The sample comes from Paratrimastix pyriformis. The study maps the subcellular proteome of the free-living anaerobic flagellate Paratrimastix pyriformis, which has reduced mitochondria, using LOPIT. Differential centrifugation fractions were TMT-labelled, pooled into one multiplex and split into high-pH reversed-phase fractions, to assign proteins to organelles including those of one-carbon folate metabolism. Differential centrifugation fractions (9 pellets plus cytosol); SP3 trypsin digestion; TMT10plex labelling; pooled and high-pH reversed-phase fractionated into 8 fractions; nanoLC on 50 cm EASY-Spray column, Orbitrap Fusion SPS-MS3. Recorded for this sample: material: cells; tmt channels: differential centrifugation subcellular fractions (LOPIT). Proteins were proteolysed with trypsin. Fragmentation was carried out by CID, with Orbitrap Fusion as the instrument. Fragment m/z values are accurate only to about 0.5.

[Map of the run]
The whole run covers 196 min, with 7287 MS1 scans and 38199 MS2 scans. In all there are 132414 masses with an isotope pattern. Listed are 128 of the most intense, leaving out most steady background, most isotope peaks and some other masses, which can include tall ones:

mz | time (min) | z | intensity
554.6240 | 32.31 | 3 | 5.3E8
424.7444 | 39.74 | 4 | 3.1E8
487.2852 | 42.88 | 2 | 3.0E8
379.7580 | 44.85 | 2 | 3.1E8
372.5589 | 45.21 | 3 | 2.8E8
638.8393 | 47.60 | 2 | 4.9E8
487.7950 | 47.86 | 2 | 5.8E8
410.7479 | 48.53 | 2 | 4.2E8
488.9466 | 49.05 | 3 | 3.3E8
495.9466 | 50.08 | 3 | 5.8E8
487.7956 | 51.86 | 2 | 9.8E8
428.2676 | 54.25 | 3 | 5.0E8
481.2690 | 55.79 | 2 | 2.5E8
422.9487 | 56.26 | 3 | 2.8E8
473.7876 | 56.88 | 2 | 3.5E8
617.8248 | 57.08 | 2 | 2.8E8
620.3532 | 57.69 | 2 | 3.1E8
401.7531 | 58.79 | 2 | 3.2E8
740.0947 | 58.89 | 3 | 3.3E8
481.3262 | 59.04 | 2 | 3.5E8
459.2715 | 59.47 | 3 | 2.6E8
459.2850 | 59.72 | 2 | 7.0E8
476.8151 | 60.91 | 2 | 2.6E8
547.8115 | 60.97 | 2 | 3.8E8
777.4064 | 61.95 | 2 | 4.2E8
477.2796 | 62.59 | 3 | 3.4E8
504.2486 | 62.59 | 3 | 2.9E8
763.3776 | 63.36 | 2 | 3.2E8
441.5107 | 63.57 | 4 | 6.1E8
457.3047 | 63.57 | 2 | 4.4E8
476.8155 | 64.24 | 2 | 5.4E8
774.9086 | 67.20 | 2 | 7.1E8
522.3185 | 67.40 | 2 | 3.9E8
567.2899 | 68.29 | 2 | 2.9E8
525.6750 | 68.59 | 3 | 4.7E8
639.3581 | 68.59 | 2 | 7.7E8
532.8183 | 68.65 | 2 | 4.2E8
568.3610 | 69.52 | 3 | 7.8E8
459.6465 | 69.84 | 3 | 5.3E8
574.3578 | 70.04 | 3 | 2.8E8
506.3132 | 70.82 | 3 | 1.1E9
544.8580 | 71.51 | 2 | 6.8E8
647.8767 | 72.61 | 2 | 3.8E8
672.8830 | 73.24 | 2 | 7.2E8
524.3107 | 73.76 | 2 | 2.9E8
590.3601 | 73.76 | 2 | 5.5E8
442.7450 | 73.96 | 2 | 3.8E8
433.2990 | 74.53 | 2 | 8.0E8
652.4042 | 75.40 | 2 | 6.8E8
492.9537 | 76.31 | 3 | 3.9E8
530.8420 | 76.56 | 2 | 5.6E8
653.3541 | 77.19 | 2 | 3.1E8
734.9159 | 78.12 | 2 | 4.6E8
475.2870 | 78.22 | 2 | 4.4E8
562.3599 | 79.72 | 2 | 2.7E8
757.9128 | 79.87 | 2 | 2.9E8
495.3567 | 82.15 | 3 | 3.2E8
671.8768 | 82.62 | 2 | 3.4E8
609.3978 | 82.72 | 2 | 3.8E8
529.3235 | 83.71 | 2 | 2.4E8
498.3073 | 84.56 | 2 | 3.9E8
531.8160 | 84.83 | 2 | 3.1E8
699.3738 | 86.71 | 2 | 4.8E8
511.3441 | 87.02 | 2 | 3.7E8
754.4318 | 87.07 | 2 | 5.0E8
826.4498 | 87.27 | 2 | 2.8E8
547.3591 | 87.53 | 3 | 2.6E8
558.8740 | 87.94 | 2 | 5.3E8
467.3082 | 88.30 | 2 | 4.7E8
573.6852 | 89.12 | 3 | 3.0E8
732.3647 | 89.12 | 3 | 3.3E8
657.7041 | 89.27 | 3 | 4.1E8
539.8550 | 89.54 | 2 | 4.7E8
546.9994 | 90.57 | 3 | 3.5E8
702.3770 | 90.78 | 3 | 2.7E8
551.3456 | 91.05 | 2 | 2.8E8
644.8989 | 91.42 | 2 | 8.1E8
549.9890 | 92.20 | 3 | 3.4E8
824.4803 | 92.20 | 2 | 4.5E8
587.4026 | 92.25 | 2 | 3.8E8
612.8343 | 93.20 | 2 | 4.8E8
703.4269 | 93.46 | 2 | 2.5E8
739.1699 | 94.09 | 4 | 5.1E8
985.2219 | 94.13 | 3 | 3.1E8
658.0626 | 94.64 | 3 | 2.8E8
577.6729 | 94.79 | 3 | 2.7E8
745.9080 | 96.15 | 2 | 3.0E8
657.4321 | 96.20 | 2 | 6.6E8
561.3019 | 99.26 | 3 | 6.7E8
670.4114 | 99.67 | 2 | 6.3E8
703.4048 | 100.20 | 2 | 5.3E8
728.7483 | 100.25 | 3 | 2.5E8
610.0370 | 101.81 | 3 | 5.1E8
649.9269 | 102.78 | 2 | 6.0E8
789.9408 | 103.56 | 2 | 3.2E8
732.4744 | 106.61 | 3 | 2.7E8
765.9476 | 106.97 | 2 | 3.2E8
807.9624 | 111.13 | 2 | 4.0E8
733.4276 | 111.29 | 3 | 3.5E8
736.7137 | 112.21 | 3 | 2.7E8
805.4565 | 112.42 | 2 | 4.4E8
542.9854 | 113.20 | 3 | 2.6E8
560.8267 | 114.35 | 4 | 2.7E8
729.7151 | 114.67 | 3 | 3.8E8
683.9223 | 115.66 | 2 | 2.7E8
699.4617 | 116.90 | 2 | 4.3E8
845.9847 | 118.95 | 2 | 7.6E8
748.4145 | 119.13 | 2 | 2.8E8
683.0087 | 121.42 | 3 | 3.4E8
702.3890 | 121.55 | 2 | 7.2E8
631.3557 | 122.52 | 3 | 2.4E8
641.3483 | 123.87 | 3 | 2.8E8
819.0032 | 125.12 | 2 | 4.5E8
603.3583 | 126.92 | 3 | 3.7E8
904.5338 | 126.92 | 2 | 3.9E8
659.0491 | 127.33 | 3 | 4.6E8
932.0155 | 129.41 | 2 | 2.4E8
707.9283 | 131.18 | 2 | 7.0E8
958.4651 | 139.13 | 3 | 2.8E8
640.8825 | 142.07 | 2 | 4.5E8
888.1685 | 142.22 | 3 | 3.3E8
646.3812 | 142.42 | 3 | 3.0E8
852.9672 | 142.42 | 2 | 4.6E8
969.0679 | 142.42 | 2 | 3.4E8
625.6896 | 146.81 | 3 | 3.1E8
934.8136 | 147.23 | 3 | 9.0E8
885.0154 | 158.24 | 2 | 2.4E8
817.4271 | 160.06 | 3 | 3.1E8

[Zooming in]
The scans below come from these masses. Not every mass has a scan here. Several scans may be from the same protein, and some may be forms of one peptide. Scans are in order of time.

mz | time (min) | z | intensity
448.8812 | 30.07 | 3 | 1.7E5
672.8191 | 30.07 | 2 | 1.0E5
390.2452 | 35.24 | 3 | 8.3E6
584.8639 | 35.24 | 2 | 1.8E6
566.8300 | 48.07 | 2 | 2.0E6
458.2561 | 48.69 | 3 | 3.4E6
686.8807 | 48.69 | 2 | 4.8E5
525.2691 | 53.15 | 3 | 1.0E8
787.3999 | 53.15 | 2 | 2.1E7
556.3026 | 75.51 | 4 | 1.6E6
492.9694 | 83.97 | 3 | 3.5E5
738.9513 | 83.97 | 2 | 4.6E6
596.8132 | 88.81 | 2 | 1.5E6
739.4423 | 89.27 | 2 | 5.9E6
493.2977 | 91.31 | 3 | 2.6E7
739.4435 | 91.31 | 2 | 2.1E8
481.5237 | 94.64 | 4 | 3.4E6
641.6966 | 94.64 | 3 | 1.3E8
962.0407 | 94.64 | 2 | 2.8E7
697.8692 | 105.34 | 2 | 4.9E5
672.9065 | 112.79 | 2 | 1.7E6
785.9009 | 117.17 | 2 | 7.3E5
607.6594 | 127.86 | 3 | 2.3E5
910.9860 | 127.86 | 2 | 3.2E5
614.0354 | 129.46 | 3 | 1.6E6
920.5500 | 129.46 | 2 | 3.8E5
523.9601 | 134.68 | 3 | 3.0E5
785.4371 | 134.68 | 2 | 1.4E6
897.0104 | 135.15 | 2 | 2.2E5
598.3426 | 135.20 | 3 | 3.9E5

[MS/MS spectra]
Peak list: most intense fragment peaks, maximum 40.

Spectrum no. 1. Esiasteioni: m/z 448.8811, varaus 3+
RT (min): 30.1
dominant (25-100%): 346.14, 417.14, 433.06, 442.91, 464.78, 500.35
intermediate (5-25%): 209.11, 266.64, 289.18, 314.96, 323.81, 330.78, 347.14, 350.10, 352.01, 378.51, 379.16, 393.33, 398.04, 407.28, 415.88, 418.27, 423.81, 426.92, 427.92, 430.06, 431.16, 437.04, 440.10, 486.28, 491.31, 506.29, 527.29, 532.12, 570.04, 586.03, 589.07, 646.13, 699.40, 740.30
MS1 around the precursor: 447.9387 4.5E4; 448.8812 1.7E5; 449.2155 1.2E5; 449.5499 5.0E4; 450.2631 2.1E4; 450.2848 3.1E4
Annotation: 289.18 is y_2 +NR, 346.14 is y_3 +G, 417.14 is y_4 +A, 209.11 is y_4(2+), 532.12 is y_5 +D, 266.64 is y_5(2+), 589.07 is y_6 +G, 646.13 is y_7 +G, 323.81 is y_7(2+), 423.81 is y_9(2+) +AE, 352.01 is b_3 +LTH, 570.04 is b_5 +FA, 699.40 is b_6 +E, 350.10 is b_6(2+), 378.51 is b_7(2+) +G, 407.28 is b_8(2+) +G, 464.78 is b_9(2+) +D, 500.35 is b_10(2+) +A, 586.03 is b_12(2+) +GN, 491.31 is b_10-H2O(2+), 442.91 is prec-H2O(3+), 418.27 is y_4 iso1
Putative peptide: LTHFAEGGDAGNR
Conf.: 99%
Source protein: Multisubstrate pseudouridine synthase 7 (PAPYR_1242, A0ABQ8USG0)

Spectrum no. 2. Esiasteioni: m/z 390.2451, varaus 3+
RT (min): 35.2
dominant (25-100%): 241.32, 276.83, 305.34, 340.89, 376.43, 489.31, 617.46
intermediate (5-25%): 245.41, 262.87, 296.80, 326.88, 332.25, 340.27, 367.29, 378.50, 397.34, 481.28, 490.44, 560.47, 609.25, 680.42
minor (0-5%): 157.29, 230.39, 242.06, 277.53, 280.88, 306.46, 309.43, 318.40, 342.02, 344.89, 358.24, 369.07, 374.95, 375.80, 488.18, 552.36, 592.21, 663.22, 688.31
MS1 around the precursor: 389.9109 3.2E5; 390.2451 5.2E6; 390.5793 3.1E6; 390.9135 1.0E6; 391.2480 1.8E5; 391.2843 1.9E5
Annotation: 376.43 is y_1 +K[TMT6plex], 489.31 is y_2 +L, 245.41 is y_2(2+), 560.47 is y_3 +A, 280.88 is y_3(2+), 617.46 is y_4 +G, 367.29 is b_1 +[TMT6plex]-H, 481.28 is b_2 +N, 241.32 is b_2(2+), 552.36 is b_3 +A, 276.83 is b_3(2+), 609.25 is b_4 +G, 305.34 is b_4(2+), 680.42 is b_5 +A, 340.89 is b_5(2+), 397.34 is b_6(2+) +L, 490.44 is y_2 iso1
Putative peptide: [TMT6plex]-HNAGALK[TMT6plex]
Conf.: 99%
Source protein: Multisubstrate pseudouridine synthase 7 (PAPYR_1242, A0ABQ8USG0)

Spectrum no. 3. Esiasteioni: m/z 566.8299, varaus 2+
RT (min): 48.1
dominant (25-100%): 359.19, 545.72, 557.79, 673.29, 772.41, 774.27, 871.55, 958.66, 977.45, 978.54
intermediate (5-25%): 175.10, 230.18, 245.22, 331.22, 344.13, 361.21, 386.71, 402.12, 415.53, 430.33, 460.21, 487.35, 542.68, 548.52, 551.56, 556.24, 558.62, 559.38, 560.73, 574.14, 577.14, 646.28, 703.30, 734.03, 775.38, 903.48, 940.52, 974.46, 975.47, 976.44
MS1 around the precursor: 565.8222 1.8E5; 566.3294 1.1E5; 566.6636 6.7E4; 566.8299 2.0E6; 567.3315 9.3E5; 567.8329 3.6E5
Annotation: 175.10 is y_1 +R, 361.21 is y_3 +VS, 460.21 is y_4 +V, 646.28 is y_6 +SV, 703.30 is y_7 +G, 774.27 is y_8 +A, 359.19 is b_1 +[TMT6plex]-E, 430.33 is b_2 +A, 487.35 is b_3 +G, 574.14 is b_4 +S, 673.29 is b_5 +V, 772.41 is b_6 +V, 871.55 is b_7 +V, 958.66 is b_8 +S, 245.22 is y_2-NH3, 344.13 is y_3-NH3, 556.24 is b_4-H2O, 940.52 is b_8-H2O, 331.22 is a_1, 402.12 is a_2, 557.79 is prec-H2O(2+), 775.38 is y_8 iso1
Putative peptide: [TMT6plex]-EAGSVVVSR
Conf.: 99%
Source protein: Gamma-tubulin complex component 2 (PAPYR_7875, A0ABQ8UE88)

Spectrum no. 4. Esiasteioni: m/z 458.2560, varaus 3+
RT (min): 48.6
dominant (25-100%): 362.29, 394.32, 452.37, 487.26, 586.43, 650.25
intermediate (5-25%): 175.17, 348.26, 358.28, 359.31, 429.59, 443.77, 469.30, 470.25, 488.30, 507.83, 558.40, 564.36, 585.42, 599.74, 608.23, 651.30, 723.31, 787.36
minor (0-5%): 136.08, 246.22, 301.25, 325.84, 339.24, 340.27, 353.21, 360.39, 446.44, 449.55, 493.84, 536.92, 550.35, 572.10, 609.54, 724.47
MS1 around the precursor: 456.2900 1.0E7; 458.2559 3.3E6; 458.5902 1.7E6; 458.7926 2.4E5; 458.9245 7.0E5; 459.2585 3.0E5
Annotation: 175.17 is y_1 +R, 246.22 is y_2 +A, 359.31 is y_3 +L, 487.26 is y_4 +Q, 650.25 is y_5 +Y, 325.84 is y_5(2+), 787.36 is y_6 +H, 394.32 is y_6(2+), 536.92 is y_9(2+) +GVE, 301.25 is b_1 +[TMT6plex]-A, 358.28 is b_2 +G, 586.43 is b_4 +VE, 723.31 is b_5 +H, 362.29 is b_5(2+), 443.77 is b_6(2+) +Y, 507.83 is b_7(2+) +Q, 564.36 is b_8(2+) +L, 599.74 is b_9(2+) +A, 469.30 is y_4-H2O, 470.25 is y_4-NH3, 452.37 is prec-H2O(3+), 136.08 is imm Y, 360.39 is y_3 iso1, 488.30 is y_4 iso1, 651.30 is y_5 iso1, 724.47 is b_5 iso1
Putative peptide: [TMT6plex]-AGVEHYQLAR
Conf.: 99%
Source protein: Uncharacterized protein (PAPYR_10522, A0ABQ8U5R1)

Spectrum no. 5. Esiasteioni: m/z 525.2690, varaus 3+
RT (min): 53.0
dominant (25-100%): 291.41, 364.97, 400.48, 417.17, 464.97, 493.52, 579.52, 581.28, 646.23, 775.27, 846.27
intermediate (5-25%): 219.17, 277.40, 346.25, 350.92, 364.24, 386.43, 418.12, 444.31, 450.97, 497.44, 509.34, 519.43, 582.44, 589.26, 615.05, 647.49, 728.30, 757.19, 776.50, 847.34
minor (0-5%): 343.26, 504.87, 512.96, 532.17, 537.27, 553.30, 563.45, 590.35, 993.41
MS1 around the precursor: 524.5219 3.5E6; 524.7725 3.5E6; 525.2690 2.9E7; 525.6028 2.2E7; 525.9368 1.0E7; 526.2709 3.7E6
Compared with scan 1, the neutral mass is about 229.16 Da heavier. Recurring here: that scan's y_3, y_4, y_5, y_6 and y_7. Shifted by that mass, divided by the ion's charge: that scan's b_3 to 581.28, b_6(2+) to 464.97, b_7(2+) to 493.52, b_9(2+) to 579.52, b_10(2+) to 615.05.
Annotation: 346.25 is y_3 +GNR, 417.17 is y_4 +A, 532.17 is y_5 +D, 589.26 is y_6 +G, 646.23 is y_7 +G, 775.27 is y_8 +E, 846.27 is y_9 +A, 993.41 is y_10 +F, 497.44 is y_10(2+), 343.26 is b_1 +[TMT6plex]-L, 444.31 is b_2 +T, 581.28 is b_3 +H, 291.41 is b_3(2+), 728.30 is b_4 +F, 364.97 is b_4(2+), 400.48 is b_5(2+) +A, 464.97 is b_6(2+) +E, 493.52 is b_7(2+) +G, 579.52 is b_9(2+) +GD, 615.05 is b_10(2+) +A, 757.19 is y_8-H2O, 563.45 is b_3-H2O, 512.96 is b_8-H2O(2+), 553.30 is a_3, 519.43 is prec-H2O(3+), 418.12 is y_4 iso1, 582.44 is b_3 iso1, 590.35 is y_6 iso1, 847.34 is y_9 iso1
Putative peptide: [TMT6plex]-LTHFAEGGDAGNR
Conf.: 99%
Source protein: Multisubstrate pseudouridine synthase 7 (PAPYR_1242, A0ABQ8USG0)

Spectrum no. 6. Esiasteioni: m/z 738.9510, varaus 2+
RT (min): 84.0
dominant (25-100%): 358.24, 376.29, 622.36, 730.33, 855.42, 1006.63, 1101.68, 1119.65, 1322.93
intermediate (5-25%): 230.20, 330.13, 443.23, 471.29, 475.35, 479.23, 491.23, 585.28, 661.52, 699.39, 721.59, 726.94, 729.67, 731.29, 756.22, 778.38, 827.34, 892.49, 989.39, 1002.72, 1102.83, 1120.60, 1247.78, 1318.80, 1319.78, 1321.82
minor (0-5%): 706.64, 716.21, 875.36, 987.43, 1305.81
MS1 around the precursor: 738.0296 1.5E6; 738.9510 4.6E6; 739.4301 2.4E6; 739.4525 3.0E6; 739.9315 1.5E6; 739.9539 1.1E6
Annotation: 376.29 is y_1 +K[TMT6plex], 475.35 is y_2 +V, 622.36 is y_3 +F, 721.59 is y_4 +V, 778.38 is y_5 +G, 892.49 is y_6 +N, 1006.63 is y_7 +N, 1119.65 is y_8 +I, 358.24 is b_1 +[TMT6plex]-Q, 471.29 is b_2 +I, 585.28 is b_3 +N, 699.39 is b_4 +N, 855.42 is b_6 +GV, 1002.72 is b_7 +F, 1101.68 is b_8 +V, 875.36 is y_6-NH3, 330.13 is a_1, 443.23 is a_2, 730.33 is prec-H2O(2+), 1102.83 is b_8 iso1, 1120.60 is y_8 iso1
Putative peptide: [TMT6plex]-QINNGVFVK[TMT6plex]
Conf.: 99%
Source protein: Multisubstrate pseudouridine synthase 7 (PAPYR_1242, A0ABQ8USG0)

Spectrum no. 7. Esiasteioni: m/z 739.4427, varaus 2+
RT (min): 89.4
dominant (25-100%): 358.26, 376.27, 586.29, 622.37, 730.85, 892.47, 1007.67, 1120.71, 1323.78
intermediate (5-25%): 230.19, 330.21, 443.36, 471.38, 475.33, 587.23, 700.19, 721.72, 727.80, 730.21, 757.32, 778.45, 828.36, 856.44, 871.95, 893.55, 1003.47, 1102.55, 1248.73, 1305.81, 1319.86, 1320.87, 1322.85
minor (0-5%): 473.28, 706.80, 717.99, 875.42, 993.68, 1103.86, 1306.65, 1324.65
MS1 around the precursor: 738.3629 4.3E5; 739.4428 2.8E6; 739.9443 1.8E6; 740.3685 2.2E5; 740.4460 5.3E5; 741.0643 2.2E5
Against scan 6, the neutral mass is about 0.98 Da heavier. Recurring here: scan 6's b_2, y_1, y_2, y_3, y_5 and y_6.
Annotation: 376.27 is y_1 +K[TMT6plex], 475.33 is y_2 +V, 622.37 is y_3 +F, 778.45 is y_5 +GV, 892.47 is y_6 +N, 1007.67 is y_7 +N[Deamidated], 1120.71 is y_8 +I, 471.38 is b_2 +[TMT6plex]-QI, 586.29 is b_3 +N[Deamidated], 757.32 is b_5 +NG, 856.44 is b_6 +V, 1003.47 is b_7 +F, 1102.55 is b_8 +V, 875.42 is y_6-NH3, 330.21 is a_1, 443.36 is a_2, 828.36 is a_6, 358.26 is b_1 or y_1-H2O, 730.85 is prec-H2O(2+), 587.23 is b_3 iso1, 893.55 is y_6 iso1
Putative peptide: [TMT6plex]-QIN[Deamidated]NGVFVK[TMT6plex]
Conf.: 70%
Runners-up: [TMT6plex]-QINN[Deamidated]GVFVK[TMT6plex] - 25%
The doubt is over which residue is modified.
Source protein: Multisubstrate pseudouridine synthase 7 (PAPYR_1242, A0ABQ8USG0)

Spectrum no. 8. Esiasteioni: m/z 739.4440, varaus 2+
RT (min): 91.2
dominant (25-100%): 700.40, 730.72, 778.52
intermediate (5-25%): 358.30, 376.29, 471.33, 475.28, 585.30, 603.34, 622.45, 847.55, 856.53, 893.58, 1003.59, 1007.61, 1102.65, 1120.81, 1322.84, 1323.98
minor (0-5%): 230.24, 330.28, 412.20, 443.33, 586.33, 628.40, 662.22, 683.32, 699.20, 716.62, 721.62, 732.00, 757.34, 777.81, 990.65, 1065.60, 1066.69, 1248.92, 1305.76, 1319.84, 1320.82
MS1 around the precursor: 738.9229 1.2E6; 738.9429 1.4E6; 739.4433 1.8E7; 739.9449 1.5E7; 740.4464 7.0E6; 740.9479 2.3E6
Relative to scan 6, the neutral mass is about 0.99 Da heavier. The peaks in common include scan 6's b_1, b_2, b_3, y_1, y_2, y_3, y_4 and y_5.
Annotation: 376.29 is y_1 +K[TMT6plex], 475.28 is y_2 +V, 622.45 is y_3 +F, 721.62 is y_4 +V, 778.52 is y_5 +G, 893.58 is y_6 +N[Deamidated], 1007.61 is y_7 +N, 1120.81 is y_8 +I, 358.30 is b_1 +[TMT6plex]-Q, 471.33 is b_2 +I, 585.30 is b_3 +N, 700.40 is b_4 +N[Deamidated], 757.34 is b_5 +G, 856.53 is b_6 +V, 1003.59 is b_7 +F, 1102.65 is b_8 +V, 990.65 is y_7-NH3, 683.32 is b_4-NH3, 330.28 is a_1, 443.33 is a_2, 730.72 is prec-H2O(2+), 586.33 is b_3 iso1
Putative peptide: [TMT6plex]-QINN[Deamidated]GVFVK[TMT6plex]
Conf.: 99%
Source protein: Multisubstrate pseudouridine synthase 7 (PAPYR_1242, A0ABQ8USG0)

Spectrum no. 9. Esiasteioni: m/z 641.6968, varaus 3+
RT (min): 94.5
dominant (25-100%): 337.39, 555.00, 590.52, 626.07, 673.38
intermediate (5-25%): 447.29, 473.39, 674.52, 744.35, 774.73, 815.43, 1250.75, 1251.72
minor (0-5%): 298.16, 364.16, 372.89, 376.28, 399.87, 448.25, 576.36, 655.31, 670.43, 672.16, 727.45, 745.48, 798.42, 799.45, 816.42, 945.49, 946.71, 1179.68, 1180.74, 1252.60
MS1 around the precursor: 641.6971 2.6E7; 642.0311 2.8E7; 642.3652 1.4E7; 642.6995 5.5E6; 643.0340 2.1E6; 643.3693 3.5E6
Annotation: 376.28 is y_1 +K[TMT6plex], 447.29 is y_2 +A, 576.36 is y_3 +E, 673.38 is y_4 +P, 337.39 is y_4(2+), 744.35 is y_5 +A, 372.89 is y_5(2+), 815.43 is y_6 +A, 670.43 is b_5, 727.45 is b_6 +G, 399.87 is b_7(2+) +A, 945.49 is b_8 +F, 473.39 is b_8(2+), 555.00 is b_9(2+) +Y, 1179.68 is b_10 +A, 590.52 is b_10(2+), 1250.75 is b_11 +A, 626.07 is b_11(2+), 448.25 is y_2 iso1, 745.48 is y_5 iso1, 816.42 is y_6 iso1, 1180.74 is b_10 iso1, 1251.72 is b_11 iso1
Putative peptide: [TMT6plex]-QAAAVGAFYAAPEAK[TMT6plex]
Conf.: 99%
Source protein: Multisubstrate pseudouridine synthase 7 (PAPYR_1242, A0ABQ8USG0)

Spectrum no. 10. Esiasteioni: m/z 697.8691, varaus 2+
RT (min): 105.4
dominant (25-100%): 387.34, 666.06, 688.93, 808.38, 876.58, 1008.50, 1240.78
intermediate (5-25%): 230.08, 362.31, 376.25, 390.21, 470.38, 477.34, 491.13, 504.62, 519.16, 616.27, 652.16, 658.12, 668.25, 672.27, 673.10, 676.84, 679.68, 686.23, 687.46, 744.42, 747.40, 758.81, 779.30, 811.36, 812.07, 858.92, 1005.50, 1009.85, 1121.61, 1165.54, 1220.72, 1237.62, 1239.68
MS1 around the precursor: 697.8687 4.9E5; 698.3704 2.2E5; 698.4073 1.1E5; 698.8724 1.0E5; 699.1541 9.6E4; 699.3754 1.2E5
Annotation: 387.34 is y_3 +LVR, 616.27 is y_5 +ND, 876.58 is y_7 +FI, 1005.50 is y_8 +E, 390.21 is b_1 +[TMT6plex]-C[Carbamidomethyl], 519.16 is b_2 +E, 779.30 is b_4 +FI, 1008.50 is b_6 +ND, 1121.61 is b_7 +L, 1220.72 is b_8 +V, 362.31 is a_1, 491.13 is a_2, 688.93 is prec-H2O(2+)
Putative peptide: [TMT6plex]-C[Carbamidomethyl]EFINDLVR
Conf.: 99%
Source protein: Multisubstrate pseudouridine synthase 7 (PAPYR_1242, A0ABQ8USG0)

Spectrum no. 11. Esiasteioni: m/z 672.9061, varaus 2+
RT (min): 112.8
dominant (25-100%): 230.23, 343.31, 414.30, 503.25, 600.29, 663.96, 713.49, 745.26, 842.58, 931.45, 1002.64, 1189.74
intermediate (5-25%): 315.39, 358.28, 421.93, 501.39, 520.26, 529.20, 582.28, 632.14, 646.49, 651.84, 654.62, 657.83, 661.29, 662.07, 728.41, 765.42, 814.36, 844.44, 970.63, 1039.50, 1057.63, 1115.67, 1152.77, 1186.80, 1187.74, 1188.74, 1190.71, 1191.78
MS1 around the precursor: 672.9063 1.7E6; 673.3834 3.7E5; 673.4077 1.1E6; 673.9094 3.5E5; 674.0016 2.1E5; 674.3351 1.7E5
Annotation: 503.25 is y_4, 632.14 is y_5 +E, 745.26 is y_6 +L, 844.44 is y_7 +V, 931.45 is y_8 +S, 1002.64 is y_9 +A, 343.31 is b_1 +[TMT6plex]-L, 414.30 is b_2 +A, 501.39 is b_3 +S, 600.29 is b_4 +V, 713.49 is b_5 +L, 842.58 is b_6 +E, 970.63 is b_7 +Q, 1057.63 is b_8 +S, 358.28 is y_3-NH3, 728.41 is y_6-NH3, 582.28 is b_4-H2O, 1039.50 is b_8-H2O, 1152.77 is b_9-H2O, 315.39 is a_1, 663.96 is prec-H2O(2+)
Putative peptide: [TMT6plex]-LASVLEQSLR
Conf.: 99%
Source protein: Gamma-tubulin complex component 2 (PAPYR_7875, A0ABQ8UE88)

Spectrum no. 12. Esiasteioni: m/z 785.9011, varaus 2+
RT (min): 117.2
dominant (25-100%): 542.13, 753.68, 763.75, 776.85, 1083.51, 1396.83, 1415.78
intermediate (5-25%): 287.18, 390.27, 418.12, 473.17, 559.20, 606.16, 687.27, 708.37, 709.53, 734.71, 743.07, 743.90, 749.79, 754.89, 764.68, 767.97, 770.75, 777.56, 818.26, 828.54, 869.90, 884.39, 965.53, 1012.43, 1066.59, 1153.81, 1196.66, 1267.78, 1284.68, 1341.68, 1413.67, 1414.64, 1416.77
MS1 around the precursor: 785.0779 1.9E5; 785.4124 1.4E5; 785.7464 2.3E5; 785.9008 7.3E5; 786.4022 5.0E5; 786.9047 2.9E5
Annotation: 559.20 is y_5, 687.27 is y_6 +Q, 818.26 is y_7 +M, 965.53 is y_8 +F, 1066.59 is y_9 +T, 1153.81 is y_10 +S, 1284.68 is y_11 +M, 287.18 is b_1 +[TMT6plex]-G, 418.12 is b_2 +M, 606.16 is b_4 +ST, 753.68 is b_5 +F, 884.39 is b_6 +M, 1012.43 is b_7 +Q, 1083.51 is b_8 +A, 1196.66 is b_9 +L, 1267.78 is b_10 +A, 1396.83 is b_11 +E, 390.27 is a_2, 776.85 is prec-H2O(2+)
Putative peptide: [TMT6plex]-GMSTFMQALAER
Conf.: 99%
Source protein: Gamma-tubulin complex component 2 (PAPYR_7875, A0ABQ8UE88)

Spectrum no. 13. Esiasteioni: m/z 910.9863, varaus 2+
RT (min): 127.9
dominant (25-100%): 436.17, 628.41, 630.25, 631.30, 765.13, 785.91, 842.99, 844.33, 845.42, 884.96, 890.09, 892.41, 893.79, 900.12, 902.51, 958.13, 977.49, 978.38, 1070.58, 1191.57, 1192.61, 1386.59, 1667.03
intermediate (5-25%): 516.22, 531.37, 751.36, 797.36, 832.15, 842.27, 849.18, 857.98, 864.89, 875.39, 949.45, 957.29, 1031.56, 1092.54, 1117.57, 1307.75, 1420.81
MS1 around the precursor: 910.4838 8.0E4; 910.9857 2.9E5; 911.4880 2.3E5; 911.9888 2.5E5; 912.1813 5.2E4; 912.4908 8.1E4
Annotation: 436.17 is y_3 +C[Carbamidomethyl]TR, 751.36 is y_6 +SLD, 977.49 is y_8 +LI, 1092.54 is y_9 +D, 1191.57 is y_10 +V, 630.25 is b_4, 844.33 is b_6 +VD, 1070.58 is b_8 +LI, 631.30 is b_4 iso1, 845.42 is b_6 iso1
Putative peptide: [TMT6plex]-TALDVDLISLDC[Carbamidomethyl]TR
Conf.: 90%
Source protein: Ribonuclease P protein subunit p30 (PAPYR_3837, A0ABQ8ULP7)

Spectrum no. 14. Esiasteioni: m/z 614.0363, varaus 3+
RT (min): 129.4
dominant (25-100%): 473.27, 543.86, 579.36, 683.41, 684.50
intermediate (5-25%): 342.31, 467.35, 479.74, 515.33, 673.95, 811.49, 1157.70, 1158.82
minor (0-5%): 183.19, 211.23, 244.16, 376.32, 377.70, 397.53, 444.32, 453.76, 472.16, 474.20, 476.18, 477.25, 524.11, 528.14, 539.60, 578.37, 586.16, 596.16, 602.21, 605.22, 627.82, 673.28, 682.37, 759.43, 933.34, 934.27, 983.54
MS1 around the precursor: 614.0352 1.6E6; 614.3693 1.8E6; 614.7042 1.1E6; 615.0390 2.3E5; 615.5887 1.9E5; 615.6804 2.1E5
Annotation: 376.32 is y_1 +K[TMT6plex], 473.27 is y_2 +P, 683.41 is y_4 +PI, 342.31 is y_4(2+), 377.70 is y_5(2+) +A, 811.49 is y_6 +G, 477.25 is y_8(2+) +AA, 759.43 is b_4, 479.74 is b_6(2+) +QA, 515.33 is b_7(2+) +A, 543.86 is b_8(2+) +G, 1157.70 is b_9 +A, 579.36 is b_9(2+), 627.82 is b_10(2+) +P, 474.20 is y_2 iso1, 1158.82 is b_9 iso1
Putative peptide: [TMT6plex]-MWLVQAAGAPIPK[TMT6plex]
Conf.: 99%
Source protein: Uncharacterized protein (PAPYR_10522, A0ABQ8U5R1)

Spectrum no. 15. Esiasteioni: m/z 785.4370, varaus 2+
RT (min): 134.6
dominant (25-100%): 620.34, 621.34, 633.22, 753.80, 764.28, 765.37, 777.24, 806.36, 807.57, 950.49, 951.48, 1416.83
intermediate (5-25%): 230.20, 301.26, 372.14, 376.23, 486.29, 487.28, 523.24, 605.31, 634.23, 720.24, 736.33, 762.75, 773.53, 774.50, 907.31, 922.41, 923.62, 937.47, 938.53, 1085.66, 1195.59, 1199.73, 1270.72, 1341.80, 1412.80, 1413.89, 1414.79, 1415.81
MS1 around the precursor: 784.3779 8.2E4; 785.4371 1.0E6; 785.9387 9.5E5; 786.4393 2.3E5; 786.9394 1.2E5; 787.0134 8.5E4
Annotation: 376.23 is y_1 +K[TMT6plex], 523.24 is y_2 +F, 620.34 is y_3 +P, 806.36 is y_4 +W, 937.47 is y_5 +M, 301.26 is b_1 +[TMT6plex]-A, 372.14 is b_2 +A, 486.29 is b_3 +N, 633.22 is b_4 +F, 764.28 is b_5 +M, 950.49 is b_6 +W, 605.31 is a_4, 736.33 is a_5, 922.41 is a_6, 777.24 is prec-NH3(2+), 634.23 is b_4 iso1
Putative peptide: [TMT6plex]-AANFMWPFK[TMT6plex]
Conf.: 99%
Source protein: Multisubstrate pseudouridine synthase 7 (PAPYR_1242, A0ABQ8USG0)

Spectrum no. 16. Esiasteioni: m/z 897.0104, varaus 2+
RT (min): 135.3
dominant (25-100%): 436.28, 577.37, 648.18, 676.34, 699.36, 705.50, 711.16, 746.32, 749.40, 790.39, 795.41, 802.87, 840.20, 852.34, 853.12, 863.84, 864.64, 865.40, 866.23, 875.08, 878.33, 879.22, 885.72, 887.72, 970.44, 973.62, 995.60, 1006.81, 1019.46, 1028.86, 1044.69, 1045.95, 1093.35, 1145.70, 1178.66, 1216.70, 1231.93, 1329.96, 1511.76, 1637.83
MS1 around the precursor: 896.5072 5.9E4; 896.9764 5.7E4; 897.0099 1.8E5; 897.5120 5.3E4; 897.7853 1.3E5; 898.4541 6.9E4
Annotation: 973.62 is y_10, 1044.69 is y_11 +A, 1145.70 is y_12 +T, 1216.70 is y_13 +A, 1329.96 is y_14 +L, 577.37 is b_3 +[TMT6plex]-SFL, 648.18 is b_4 +A, 749.40 is b_5 +T, 1019.46 is b_8 +AQA, 1231.93 is b_10 +LV, 436.28 is a_2, 887.72 is prec-H2O(2+)
Putative peptide: [TMT6plex]-SFLATAQALVTATGGR
Conf.: 90%
Source protein: Ribonuclease P protein subunit p30 (PAPYR_3837, A0ABQ8ULP7)

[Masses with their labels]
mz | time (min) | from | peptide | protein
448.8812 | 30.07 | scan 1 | LTHFAEGGDAGNR | Multisubstrate pseudouridine synthase 7 (A0ABQ8USG0)
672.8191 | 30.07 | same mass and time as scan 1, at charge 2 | LTHFAEGGDAGNR | Multisubstrate pseudouridine synthase 7 (A0ABQ8USG0)
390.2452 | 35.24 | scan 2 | [TMT6plex]-HNAGALK[TMT6plex] | Multisubstrate pseudouridine synthase 7 (A0ABQ8USG0)
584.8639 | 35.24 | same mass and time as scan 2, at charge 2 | [TMT6plex]-HNAGALK[TMT6plex] | Multisubstrate pseudouridine synthase 7 (A0ABQ8USG0)
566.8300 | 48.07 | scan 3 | [TMT6plex]-EAGSVVVSR | Gamma-tubulin complex component 2 (A0ABQ8UE88)
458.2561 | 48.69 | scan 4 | [TMT6plex]-AGVEHYQLAR | Uncharacterized protein (A0ABQ8U5R1)
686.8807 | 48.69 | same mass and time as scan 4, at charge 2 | [TMT6plex]-AGVEHYQLAR | Uncharacterized protein (A0ABQ8U5R1)
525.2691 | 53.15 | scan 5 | [TMT6plex]-LTHFAEGGDAGNR | Multisubstrate pseudouridine synthase 7 (A0ABQ8USG0)
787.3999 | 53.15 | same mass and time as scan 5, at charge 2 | [TMT6plex]-LTHFAEGGDAGNR | Multisubstrate pseudouridine synthase 7 (A0ABQ8USG0)
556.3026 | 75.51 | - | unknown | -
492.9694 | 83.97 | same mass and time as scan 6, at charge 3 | [TMT6plex]-QINNGVFVK[TMT6plex] | Multisubstrate pseudouridine synthase 7 (A0ABQ8USG0)
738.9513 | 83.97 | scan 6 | [TMT6plex]-QINNGVFVK[TMT6plex] | Multisubstrate pseudouridine synthase 7 (A0ABQ8USG0)
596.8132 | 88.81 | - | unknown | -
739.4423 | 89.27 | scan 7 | [TMT6plex]-QIN[Deamidated]NGVFVK[TMT6plex] (site uncertain) | Multisubstrate pseudouridine synthase 7 (A0ABQ8USG0)
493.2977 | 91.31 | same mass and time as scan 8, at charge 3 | [TMT6plex]-QINN[Deamidated]GVFVK[TMT6plex] | Multisubstrate pseudouridine synthase 7 (A0ABQ8USG0)
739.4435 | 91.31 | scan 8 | [TMT6plex]-QINN[Deamidated]GVFVK[TMT6plex] | Multisubstrate pseudouridine synthase 7 (A0ABQ8USG0)
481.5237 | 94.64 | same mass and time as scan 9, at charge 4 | [TMT6plex]-QAAAVGAFYAAPEAK[TMT6plex] | Multisubstrate pseudouridine synthase 7 (A0ABQ8USG0)
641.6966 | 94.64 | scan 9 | [TMT6plex]-QAAAVGAFYAAPEAK[TMT6plex] | Multisubstrate pseudouridine synthase 7 (A0ABQ8USG0)
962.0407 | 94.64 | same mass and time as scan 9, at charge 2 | [TMT6plex]-QAAAVGAFYAAPEAK[TMT6plex] | Multisubstrate pseudouridine synthase 7 (A0ABQ8USG0)
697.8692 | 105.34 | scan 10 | [TMT6plex]-C[Carbamidomethyl]EFINDLVR | Multisubstrate pseudouridine synthase 7 (A0ABQ8USG0)
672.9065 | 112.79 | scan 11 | [TMT6plex]-LASVLEQSLR | Gamma-tubulin complex component 2 (A0ABQ8UE88)
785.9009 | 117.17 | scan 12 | [TMT6plex]-GMSTFMQALAER | Gamma-tubulin complex component 2 (A0ABQ8UE88)
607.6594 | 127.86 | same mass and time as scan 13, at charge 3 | [TMT6plex]-TALDVDLISLDC[Carbamidomethyl]TR | Ribonuclease P protein subunit p30 (A0ABQ8ULP7)
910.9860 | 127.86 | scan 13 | [TMT6plex]-TALDVDLISLDC[Carbamidomethyl]TR | Ribonuclease P protein subunit p30 (A0ABQ8ULP7)
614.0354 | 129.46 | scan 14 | [TMT6plex]-MWLVQAAGAPIPK[TMT6plex] | Uncharacterized protein (A0ABQ8U5R1)
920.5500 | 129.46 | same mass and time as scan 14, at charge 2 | [TMT6plex]-MWLVQAAGAPIPK[TMT6plex] | Uncharacterized protein (A0ABQ8U5R1)
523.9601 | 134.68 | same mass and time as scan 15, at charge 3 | [TMT6plex]-AANFMWPFK[TMT6plex] | Multisubstrate pseudouridine synthase 7 (A0ABQ8USG0)
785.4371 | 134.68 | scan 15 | [TMT6plex]-AANFMWPFK[TMT6plex] | Multisubstrate pseudouridine synthase 7 (A0ABQ8USG0)
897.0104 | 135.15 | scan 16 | [TMT6plex]-SFLATAQALVTATGGR | Ribonuclease P protein subunit p30 (A0ABQ8ULP7)
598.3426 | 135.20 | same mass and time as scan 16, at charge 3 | [TMT6plex]-SFLATAQALVTATGGR | Ribonuclease P protein subunit p30 (A0ABQ8ULP7)

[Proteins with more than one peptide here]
- Scans 1, 2, 5, 6, 7, 8, 9, 10 and 15: 6 peptides of Multisubstrate pseudouridine synthase 7 (PAPYR_1242, A0ABQ8USG0). These scans cover residues 672-678, 711-725, 753-761, 841-849 and 861-882 of its 885 residues.
- Scans 3, 11 and 12: 3 peptides of Gamma-tubulin complex component 2 (PAPYR_7875, A0ABQ8UE88). These scans cover residues 359-377 and 642-653 of its 777 residues.
- Scans 4 and 14: 2 peptides of Uncharacterized protein (PAPYR_10522, A0ABQ8U5R1). These scans cover residues 94-116 of its 661 residues.
- Scans 13 and 16: 2 peptides of Ribonuclease P protein subunit p30 (PAPYR_3837, A0ABQ8ULP7). These scans cover residues 182-195 and 232-247 of its 371 residues.